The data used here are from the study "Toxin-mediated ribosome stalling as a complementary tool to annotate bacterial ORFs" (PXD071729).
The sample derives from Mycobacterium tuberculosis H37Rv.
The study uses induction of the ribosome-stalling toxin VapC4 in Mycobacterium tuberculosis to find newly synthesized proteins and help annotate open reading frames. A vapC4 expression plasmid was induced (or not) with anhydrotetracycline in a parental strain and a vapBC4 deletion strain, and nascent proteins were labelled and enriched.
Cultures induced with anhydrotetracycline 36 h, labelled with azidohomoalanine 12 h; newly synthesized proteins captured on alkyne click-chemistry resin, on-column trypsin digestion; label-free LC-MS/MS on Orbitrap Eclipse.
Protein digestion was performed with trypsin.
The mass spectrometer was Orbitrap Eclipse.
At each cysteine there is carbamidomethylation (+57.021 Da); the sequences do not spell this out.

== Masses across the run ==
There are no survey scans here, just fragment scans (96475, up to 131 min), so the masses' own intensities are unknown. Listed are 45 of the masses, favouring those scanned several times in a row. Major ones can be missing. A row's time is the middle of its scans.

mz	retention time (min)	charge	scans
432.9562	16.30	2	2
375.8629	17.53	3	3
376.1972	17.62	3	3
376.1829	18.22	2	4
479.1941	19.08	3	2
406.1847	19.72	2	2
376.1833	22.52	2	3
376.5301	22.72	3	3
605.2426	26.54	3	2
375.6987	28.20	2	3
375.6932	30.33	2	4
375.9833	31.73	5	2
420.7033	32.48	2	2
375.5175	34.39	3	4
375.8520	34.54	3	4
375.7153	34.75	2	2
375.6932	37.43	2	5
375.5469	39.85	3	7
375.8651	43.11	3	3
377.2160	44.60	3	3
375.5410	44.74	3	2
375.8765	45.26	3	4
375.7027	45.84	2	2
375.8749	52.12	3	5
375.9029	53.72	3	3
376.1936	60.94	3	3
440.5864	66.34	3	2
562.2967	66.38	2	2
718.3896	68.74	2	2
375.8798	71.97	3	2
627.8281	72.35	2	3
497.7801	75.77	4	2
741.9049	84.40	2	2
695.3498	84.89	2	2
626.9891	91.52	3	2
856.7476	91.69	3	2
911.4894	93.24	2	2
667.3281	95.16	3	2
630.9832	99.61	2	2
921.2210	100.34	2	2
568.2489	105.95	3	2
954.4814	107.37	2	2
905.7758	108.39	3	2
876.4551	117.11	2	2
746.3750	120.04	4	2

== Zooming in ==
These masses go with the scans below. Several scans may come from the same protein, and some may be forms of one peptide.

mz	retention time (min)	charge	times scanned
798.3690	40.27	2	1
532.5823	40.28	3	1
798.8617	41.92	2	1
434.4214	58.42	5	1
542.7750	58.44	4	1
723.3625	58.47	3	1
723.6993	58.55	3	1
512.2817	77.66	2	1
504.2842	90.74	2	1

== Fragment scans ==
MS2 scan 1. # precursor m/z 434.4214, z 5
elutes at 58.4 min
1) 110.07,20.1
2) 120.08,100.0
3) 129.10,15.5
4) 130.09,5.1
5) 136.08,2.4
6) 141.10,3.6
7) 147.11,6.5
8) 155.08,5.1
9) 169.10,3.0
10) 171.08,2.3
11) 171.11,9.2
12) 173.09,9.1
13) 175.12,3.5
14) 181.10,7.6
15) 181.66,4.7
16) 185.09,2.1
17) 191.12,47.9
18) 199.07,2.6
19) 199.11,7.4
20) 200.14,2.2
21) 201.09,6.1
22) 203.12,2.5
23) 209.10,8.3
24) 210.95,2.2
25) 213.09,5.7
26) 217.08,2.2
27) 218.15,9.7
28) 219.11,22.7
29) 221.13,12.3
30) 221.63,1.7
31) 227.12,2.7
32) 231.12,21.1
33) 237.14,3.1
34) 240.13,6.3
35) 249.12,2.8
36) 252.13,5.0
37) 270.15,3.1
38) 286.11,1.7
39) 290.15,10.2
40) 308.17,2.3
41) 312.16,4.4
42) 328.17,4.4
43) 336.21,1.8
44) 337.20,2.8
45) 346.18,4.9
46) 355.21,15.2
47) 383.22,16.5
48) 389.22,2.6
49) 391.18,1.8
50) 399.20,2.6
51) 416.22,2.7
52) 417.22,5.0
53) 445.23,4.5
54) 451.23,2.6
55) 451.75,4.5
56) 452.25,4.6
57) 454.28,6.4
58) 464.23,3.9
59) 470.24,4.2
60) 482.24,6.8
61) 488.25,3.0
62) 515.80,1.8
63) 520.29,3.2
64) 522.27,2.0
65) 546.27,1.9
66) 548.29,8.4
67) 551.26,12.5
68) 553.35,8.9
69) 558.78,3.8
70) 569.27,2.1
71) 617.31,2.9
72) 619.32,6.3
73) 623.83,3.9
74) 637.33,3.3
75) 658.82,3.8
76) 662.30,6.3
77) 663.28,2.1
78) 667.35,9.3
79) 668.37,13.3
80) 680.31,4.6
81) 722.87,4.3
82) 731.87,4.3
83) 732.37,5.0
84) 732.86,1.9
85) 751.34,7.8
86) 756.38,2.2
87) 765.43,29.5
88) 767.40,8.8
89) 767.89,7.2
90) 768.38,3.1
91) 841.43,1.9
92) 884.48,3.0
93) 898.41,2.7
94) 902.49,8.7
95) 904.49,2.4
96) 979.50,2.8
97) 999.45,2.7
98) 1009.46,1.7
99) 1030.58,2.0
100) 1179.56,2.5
Proposed sequence: AFAPTFAESSEKHPDVVHAK
Match probability: 99%
Peaks accounted for: 120.08 = imm(F), 191.12 = a2, 765.43 = y7, 219.11 = b2, 110.07 = imm(H), 383.22 = y7²⁺, 129.10 = y1-H2O, 355.21 = y3, 668.37 = y6, 221.13 = internal TF-CO, 290.15 = b3, 218.15 = y2, 667.35 = y12²⁺, 171.11 = internal PT-CO, 173.09 = internal AE-CO, 553.35 = y5, 767.40 = y14²⁺, 902.49 = y8, 548.29 = internal PDVVH, 209.10 = internal HA, 181.10 = internal PT-H2O, 199.11 = internal PT, 147.11 = y1, 454.28 = y4, 619.32 = internal PDVVHA, 201.09 = internal AE, 213.09 = internal PD, 130.09 = y1-NH3, 417.22 = internal FAPT, 252.13 = internal APT-H2O, 732.37 = y13²⁺ M+1, 346.18 = internal PTF, 452.25 = y8²⁺ M+1, 445.23 = y12³⁺, 451.75 = y8²⁺, 312.16 = internal PDV, 328.17 = internal PTF-H2O, 731.87 = y13²⁺, 722.87 = y13-H2O²⁺, 470.24 = b5-H2O, 623.83 = y11²⁺, 141.10 = internal AP-CO, 270.15 = internal APT, 237.14 = internal VH, 884.48 = y8-H2O, 488.25 = b5, 169.10 = internal AP, 617.31 = b6-H2O, 249.12 = internal TF, 337.20 = y3-H2O, 416.22 = y11³⁺, 199.07 = internal ES-H2O, 451.23 = internal DVVH, 308.17 = internal VHA, 200.14 = y2-H2O, 217.08 = internal ES, 185.09 = internal PD-CO, 1030.58 = y9, 336.21 = internal VVH, 515.80 = y9²⁺, 1009.46 = b10

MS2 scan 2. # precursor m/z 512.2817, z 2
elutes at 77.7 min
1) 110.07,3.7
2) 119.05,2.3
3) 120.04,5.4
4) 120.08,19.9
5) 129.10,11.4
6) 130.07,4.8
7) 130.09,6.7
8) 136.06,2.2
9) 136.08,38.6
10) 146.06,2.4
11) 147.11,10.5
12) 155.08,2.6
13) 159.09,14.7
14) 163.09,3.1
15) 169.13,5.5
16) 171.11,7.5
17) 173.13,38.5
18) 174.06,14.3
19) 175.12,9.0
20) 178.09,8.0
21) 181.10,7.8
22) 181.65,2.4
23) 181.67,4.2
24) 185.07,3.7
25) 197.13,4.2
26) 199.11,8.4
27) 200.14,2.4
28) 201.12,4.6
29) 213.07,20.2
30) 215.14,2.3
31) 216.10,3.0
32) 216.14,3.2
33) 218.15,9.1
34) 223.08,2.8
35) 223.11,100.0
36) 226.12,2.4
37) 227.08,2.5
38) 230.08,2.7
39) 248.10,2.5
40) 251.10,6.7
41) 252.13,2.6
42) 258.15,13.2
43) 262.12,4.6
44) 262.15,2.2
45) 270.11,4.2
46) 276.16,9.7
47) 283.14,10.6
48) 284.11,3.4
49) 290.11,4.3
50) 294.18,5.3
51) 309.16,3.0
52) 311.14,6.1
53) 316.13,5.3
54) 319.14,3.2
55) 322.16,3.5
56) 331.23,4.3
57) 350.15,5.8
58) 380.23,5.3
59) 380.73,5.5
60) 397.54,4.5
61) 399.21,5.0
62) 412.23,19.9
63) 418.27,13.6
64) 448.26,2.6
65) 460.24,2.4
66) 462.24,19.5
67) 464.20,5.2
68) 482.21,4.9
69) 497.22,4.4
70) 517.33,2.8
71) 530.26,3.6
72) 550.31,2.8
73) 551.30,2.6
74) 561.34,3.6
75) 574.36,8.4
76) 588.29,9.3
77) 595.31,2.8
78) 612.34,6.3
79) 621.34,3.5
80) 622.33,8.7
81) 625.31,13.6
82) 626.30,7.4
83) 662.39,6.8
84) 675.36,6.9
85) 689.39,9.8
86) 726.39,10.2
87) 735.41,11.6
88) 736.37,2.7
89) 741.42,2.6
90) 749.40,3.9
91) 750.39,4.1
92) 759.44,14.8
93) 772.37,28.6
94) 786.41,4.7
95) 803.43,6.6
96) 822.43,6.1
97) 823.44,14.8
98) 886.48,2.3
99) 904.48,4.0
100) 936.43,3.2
Proposed sequence: SIPTIM(+15.99)AFK
Match probability: 95%
Peaks accounted for: 173.13 = a2, 412.23 = y7²⁺, 120.08 = imm(F), 759.44 = y7-CH4SO, 823.44 = y7, 129.10 = y1-H2O, 147.11 = y1, 726.39 = y6, 662.39 = y6-CH4SO, 130.09 = y1-NH3, 294.18 = y2, 380.23 = y7-CH4SO²⁺, 201.12 = b2, 561.34 = y5-CH4SO, 448.26 = y4-CH4SO

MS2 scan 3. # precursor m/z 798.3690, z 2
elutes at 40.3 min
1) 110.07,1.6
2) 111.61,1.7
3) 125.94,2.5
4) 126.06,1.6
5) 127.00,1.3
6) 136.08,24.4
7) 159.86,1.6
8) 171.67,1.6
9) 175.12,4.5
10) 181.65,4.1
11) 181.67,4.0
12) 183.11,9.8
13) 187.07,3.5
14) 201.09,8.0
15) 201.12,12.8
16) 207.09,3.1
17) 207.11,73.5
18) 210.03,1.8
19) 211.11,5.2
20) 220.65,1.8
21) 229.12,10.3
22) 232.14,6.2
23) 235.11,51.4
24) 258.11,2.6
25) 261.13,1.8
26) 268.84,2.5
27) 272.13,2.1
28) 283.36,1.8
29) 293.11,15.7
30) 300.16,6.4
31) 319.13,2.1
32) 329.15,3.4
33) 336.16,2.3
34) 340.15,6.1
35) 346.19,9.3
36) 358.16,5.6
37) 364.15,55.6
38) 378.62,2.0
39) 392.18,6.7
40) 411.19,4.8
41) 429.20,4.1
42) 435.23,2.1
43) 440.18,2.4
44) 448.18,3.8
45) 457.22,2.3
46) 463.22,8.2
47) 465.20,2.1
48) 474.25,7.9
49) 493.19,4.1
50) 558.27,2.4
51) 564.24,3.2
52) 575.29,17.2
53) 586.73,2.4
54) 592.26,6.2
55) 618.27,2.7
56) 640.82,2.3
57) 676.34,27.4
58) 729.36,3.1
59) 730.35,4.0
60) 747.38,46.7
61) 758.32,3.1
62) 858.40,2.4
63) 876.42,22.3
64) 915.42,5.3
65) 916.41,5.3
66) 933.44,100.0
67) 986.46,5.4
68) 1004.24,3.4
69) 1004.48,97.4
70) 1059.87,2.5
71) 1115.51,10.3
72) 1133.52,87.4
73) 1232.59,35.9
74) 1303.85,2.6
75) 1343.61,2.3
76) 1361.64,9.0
Proposed sequence: AYEVEAGEATTQNGR
Match probability: 99%
Peaks accounted for: 933.44 = y9, 1004.48 = y10, 1133.52 = y11, 207.11 = a2, 364.15 = b3, 235.11 = b2, 747.38 = y7, 1232.59 = y12, 676.34 = y6, 136.08 = imm(Y), 876.42 = y8, 575.29 = y5, 293.11 = internal YE, 201.12 = internal EV-CO, 1115.51 = y11-H2O, 229.12 = internal EV, 346.19 = y3, 1361.64 = y13, 463.22 = b4, 201.09 = internal EA, 474.25 = y4, 392.18 = internal YEV, 300.16 = internal VEA, 592.26 = b5, 232.14 = y2, 340.15 = internal EVE-H2O, 358.16 = internal EVE, 986.46 = y10-H2O, 916.41 = y9-NH3, 915.42 = y9-H2O, 211.11 = internal EV-H2O, 175.12 = y1, 429.20 = internal EVEA, 730.35 = y7-NH3, 187.07 = internal GE, 729.36 = y7-H2O, 258.11 = internal EAG, 858.40 = y8-H2O, 558.27 = y5-NH3, 457.22 = y4-NH3, 1343.61 = y13-H2O, 336.16 = a3, 435.23 = a4

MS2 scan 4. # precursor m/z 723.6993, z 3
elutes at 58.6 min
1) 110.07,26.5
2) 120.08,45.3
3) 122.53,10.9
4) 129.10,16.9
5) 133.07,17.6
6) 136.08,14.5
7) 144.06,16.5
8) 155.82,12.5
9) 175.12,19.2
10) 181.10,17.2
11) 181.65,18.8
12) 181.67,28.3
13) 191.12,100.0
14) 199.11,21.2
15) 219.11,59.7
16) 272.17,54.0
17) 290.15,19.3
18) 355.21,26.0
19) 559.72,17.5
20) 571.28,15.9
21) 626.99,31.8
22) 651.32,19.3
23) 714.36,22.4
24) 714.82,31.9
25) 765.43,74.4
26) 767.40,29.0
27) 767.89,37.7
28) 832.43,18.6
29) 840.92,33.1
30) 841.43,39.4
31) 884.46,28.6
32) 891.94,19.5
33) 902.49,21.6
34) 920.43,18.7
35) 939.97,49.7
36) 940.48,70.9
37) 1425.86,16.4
Proposed sequence: AFAPTFAESSEKHPDVVHAK at M+1
Match probability: 90%
Peaks accounted for: 191.12 = a2, 765.43 = y7, 940.48 = y17²⁺ M+1, 219.11 = b2, 939.97 = y17²⁺, 120.08 = imm(F), 841.43 = y15²⁺ M+1, 840.92 = y15²⁺, 626.99 = y17³⁺, 110.07 = imm(H), 355.21 = y3, 902.49 = y8, 199.11 = internal PT, 290.15 = b3, 181.10 = internal PT-H2O, 129.10 = y1-H2O

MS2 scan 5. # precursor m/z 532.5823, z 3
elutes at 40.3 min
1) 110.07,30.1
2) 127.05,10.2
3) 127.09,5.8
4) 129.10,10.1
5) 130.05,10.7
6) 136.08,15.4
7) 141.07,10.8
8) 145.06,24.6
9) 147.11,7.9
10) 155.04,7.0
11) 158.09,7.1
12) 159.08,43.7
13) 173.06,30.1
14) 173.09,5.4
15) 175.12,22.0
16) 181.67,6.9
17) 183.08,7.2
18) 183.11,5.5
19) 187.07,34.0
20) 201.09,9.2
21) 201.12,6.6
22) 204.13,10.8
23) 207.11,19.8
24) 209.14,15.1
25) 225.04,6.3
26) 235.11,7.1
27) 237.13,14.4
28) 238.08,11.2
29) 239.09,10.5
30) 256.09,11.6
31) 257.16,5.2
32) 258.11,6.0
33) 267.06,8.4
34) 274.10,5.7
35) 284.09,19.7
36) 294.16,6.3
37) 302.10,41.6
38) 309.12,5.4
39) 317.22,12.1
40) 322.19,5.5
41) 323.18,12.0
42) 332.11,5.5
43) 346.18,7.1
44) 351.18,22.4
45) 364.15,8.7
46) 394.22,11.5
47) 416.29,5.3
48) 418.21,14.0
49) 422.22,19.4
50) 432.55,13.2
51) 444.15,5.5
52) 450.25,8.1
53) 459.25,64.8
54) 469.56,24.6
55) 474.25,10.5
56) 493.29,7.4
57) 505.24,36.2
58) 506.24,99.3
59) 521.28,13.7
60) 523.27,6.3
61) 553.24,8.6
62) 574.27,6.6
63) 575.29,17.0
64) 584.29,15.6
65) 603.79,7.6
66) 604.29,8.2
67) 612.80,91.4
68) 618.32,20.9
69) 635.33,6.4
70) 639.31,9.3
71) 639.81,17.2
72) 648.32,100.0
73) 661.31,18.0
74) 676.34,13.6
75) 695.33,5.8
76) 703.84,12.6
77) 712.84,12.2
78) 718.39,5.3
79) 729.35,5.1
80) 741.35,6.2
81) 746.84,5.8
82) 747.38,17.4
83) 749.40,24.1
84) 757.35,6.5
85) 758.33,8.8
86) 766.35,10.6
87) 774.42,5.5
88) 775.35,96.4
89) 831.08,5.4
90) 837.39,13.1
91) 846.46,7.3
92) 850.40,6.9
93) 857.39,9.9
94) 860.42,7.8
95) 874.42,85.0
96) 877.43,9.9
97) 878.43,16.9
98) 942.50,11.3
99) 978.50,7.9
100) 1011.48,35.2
Same neutral mass as scan 3, in a different charge state and at about the same time. Recurring here: scan 3's b2, b3, y1, y3, y4, y5, y6 and y7.
Proposed sequence: AYEVEAGEATTQNGR
Match probability: 90%
Peaks accounted for: 175.12 = y1, 207.11 = a2, 747.38 = y7, 575.29 = y5, 136.08 = imm(Y), 676.34 = y6, 474.25 = y4, 364.15 = b3, 346.18 = y3, 235.11 = b2, 158.09 = y1-NH3
Another precursor seems to contribute: DGEAGGVHVNSDHFR, 3+, precursor 532.91. Ions: 173.06 = b2, 302.10 = b3, 322.19 = y2, 459.25 = y3, 574.27 = y4, 661.31 = y5, 775.35 = y6, 874.42 = y7, 1011.48 = y8

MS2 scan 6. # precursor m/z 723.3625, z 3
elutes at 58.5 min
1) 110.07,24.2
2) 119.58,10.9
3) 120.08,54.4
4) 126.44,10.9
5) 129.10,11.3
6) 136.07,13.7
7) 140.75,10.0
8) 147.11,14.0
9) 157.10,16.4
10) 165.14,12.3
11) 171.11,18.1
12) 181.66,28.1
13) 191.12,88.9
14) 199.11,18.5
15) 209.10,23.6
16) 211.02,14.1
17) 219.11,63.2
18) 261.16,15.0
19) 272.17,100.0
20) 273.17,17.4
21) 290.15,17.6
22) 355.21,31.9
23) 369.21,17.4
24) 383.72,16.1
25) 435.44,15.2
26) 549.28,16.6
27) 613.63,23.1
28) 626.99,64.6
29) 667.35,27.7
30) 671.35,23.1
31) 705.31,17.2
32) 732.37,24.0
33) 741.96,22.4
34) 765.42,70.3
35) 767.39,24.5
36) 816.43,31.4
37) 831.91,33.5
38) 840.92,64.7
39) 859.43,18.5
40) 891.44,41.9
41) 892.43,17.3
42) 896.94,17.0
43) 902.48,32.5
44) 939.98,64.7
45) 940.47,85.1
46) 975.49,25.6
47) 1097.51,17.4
The same neutral mass as scan 1, in a different charge state and at about the same time. Recurring here: that scan's b2, b3, y1, y3, y7, y8, y12²⁺ and y14²⁺.
Proposed sequence: AFAPTFAESSEKHPDVVHAK
Match probability: 99%
Peaks accounted for: 191.12 = a2, 940.47 = y17²⁺ M+1, 765.42 = y7, 840.92 = y15²⁺, 939.98 = y17²⁺, 626.99 = y17³⁺, 219.11 = b2, 120.08 = imm(F), 891.44 = y16²⁺, 831.91 = y15-H2O²⁺, 902.48 = y8, 355.21 = y3, 667.35 = y12²⁺, 975.49 = y18²⁺, 767.39 = y14²⁺, 110.07 = imm(H), 209.10 = internal HA, 199.11 = internal PT, 171.11 = internal PT-CO, 290.15 = b3, 147.11 = y1, 129.10 = y1-H2O

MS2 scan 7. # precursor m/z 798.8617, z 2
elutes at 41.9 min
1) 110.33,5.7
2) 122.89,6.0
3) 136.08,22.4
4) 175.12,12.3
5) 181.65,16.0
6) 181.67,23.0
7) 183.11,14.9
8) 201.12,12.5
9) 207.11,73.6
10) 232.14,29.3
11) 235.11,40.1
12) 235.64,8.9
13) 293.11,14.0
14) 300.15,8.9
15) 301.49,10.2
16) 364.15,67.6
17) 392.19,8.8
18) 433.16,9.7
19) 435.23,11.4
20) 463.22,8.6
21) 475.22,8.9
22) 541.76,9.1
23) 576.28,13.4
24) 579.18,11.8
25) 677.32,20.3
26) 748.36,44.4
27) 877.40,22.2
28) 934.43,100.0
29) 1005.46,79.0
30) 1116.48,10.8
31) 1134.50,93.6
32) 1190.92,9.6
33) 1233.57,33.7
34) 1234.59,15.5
Against scan 5, the neutral mass is about 0.98 Da heavier. Shared peaks include scan 5's b2, b3 and y1. Moved by the same mass: that scan's y4 to 475.22, y5 to 576.28, y6 to 677.32, y7 to 748.36.
Proposed sequence: AYEVEAGEATTQN(+0.98)GR
Match probability: 95%
Peaks accounted for: 934.43 = y9, 1134.50 = y11, 1005.46 = y10, 207.11 = a2, 364.15 = b3, 748.36 = y7, 235.11 = b2, 1233.57 = y12, 232.14 = y2, 136.08 = imm(Y), 877.40 = y8, 677.32 = y6, 293.11 = internal YE, 576.28 = y5, 175.12 = y1, 435.23 = a4, 300.15 = internal VEA, 475.22 = y4, 463.22 = b4

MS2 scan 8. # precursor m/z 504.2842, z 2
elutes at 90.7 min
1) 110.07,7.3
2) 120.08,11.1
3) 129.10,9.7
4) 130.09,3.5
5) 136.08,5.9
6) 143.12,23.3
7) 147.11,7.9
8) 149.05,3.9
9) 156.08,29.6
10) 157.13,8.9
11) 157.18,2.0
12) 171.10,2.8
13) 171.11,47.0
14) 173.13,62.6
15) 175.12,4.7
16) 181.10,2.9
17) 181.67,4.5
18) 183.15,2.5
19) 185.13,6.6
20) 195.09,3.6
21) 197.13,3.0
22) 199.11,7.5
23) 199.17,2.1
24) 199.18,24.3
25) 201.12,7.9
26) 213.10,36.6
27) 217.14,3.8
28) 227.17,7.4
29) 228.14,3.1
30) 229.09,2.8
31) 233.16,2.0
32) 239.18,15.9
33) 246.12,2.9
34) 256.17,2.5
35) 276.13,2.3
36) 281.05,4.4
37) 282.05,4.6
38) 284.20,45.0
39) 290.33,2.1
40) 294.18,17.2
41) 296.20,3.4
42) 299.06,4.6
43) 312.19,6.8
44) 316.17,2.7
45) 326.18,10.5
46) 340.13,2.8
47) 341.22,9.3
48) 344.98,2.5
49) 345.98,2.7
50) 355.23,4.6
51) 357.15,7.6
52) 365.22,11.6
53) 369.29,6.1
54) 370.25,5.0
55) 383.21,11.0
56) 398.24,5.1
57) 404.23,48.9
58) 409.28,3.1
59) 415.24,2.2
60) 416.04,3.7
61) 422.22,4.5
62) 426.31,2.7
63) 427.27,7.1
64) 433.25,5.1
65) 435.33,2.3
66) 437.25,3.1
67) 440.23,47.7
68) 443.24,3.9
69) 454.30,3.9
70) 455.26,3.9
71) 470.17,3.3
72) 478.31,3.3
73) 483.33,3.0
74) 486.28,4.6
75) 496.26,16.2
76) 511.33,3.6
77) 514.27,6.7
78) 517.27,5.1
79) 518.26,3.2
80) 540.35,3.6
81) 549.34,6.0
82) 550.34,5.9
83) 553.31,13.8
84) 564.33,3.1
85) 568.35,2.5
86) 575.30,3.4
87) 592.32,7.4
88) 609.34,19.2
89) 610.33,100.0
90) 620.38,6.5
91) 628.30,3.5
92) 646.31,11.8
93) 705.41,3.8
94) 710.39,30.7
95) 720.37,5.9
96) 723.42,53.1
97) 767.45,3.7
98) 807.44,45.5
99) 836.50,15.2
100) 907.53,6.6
Against scan 2, this peptide measures about 16.00 Da lighter. The peaks in common include that scan's b2, y1 and y2. Moved by the same mass, divided by the ion's charge: that scan's y6 to 710.39, y7 to 807.44, y7²⁺ to 404.23.
Proposed sequence: SIPTIMAFK
Match probability: 99%
Peaks accounted for: 173.13 = a2, 404.23 = y7²⁺, 807.44 = y7, 710.39 = y6, 609.34 = y5, 294.18 = y2, 496.26 = y4, 365.22 = y3, 120.08 = imm(F), 129.10 = y1-H2O, 201.12 = b2, 147.11 = y1, 592.32 = y5-NH3, 312.19 = internal IPT, 514.27 = internal PTIMA, 130.09 = y1-NH3

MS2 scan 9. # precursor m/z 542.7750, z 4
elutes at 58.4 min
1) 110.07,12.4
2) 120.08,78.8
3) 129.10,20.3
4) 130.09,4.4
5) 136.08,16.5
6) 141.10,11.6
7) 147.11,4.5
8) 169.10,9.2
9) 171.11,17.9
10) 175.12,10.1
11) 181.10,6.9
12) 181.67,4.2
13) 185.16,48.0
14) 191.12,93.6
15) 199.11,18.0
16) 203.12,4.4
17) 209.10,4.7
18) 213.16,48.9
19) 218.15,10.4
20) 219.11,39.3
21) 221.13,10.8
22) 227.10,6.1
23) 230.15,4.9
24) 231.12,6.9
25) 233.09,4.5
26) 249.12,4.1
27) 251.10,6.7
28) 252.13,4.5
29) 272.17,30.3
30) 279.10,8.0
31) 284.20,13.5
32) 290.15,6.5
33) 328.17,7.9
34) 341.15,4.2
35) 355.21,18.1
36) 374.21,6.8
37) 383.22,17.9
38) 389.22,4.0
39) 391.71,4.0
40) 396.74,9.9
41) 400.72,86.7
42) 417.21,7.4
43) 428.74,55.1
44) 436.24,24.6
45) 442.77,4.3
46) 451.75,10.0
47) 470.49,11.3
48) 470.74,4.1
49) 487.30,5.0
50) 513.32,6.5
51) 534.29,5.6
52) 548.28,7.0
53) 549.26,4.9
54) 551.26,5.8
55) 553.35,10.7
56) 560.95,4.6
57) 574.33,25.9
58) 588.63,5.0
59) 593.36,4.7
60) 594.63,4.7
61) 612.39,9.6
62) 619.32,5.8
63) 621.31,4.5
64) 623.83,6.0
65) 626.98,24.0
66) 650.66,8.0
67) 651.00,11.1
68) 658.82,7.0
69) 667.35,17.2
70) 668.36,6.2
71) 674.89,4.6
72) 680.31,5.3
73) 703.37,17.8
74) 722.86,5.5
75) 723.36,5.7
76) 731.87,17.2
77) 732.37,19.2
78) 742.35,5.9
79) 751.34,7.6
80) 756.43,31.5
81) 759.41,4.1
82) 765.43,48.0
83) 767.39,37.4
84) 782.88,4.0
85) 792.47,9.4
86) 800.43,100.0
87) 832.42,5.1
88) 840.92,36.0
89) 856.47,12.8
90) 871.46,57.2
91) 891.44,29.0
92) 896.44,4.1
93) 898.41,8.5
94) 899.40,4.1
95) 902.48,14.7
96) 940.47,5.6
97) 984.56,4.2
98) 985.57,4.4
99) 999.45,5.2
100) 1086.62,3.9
Same neutral mass as scan 1, in a different charge state and at about the same time. The peaks in common include that scan's y7, y7²⁺, y8, y8²⁺, y11²⁺, y12²⁺, y13²⁺ and y14²⁺.
Proposed sequence: AFAPTFAESSEKHPDVVHAK
Match probability: 99%
Peaks accounted for: 191.12 = a2, 120.08 = imm(F), 765.43 = y7, 219.11 = b2, 767.39 = y14²⁺, 840.92 = y15²⁺, 891.44 = y16²⁺, 626.98 = y17³⁺, 129.10 = y1-H2O, 732.37 = y13²⁺ M+1, 355.21 = y3, 383.22 = y7²⁺, 667.35 = y12²⁺, 731.87 = y13²⁺, 902.48 = y8, 110.07 = imm(H), 470.49 = y17⁴⁺, 651.00 = y18³⁺ M+1, 553.35 = y5, 218.15 = y2, 451.75 = y8²⁺, 650.66 = y18³⁺, 417.21 = internal FAPT, 548.28 = internal PDVVH, 374.21 = y7-H2O²⁺, 290.15 = b3, 668.36 = y6, 623.83 = y11²⁺, 742.35 = b14-NH3²⁺, 619.32 = internal PDVVHA, 723.36 = y13-NH3²⁺, 722.86 = y13-H2O²⁺, 832.42 = y15-NH3²⁺, 594.63 = y16³⁺, 560.95 = y15³⁺, 147.11 = y1, 130.09 = y1-NH3, 470.74 = y17⁴⁺ M+1
Another precursor seems to contribute: VLAPESLAQR, 2+, precursor 542.31. Ions: 175.12 = y1, 213.16 = b2, 284.20 = b3, 487.30 = y4, 574.33 = y5, 703.37 = y6, 800.43 = y7, 871.46 = y8

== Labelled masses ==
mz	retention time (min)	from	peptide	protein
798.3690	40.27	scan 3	AYEVEAGEATTQNGR	trxB1
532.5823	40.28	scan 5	AYEVEAGEATTQNGR	trxB1
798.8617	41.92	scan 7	AYEVEAGEATTQN(+0.98)GR	trxB1
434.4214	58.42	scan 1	AFAPTFAESSEKHPDVVHAK	trxB1
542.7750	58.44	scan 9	AFAPTFAESSEKHPDVVHAK	trxB1
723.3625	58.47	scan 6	AFAPTFAESSEKHPDVVHAK	trxB1
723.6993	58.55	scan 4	AFAPTFAESSEKHPDVVHAK at M+1	trxB1
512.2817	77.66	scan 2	SIPTIM(+15.99)AFK	trxB1
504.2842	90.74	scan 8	SIPTIMAFK	trxB1

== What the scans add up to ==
- Scans 1, 2, 3, 4, 5, 6, 7, 8 and 9: 3 peptides of Thioredoxin (trxB1, L7N664). These scans cover residues 35-54, 71-79 and 105-119 of its 123 residues.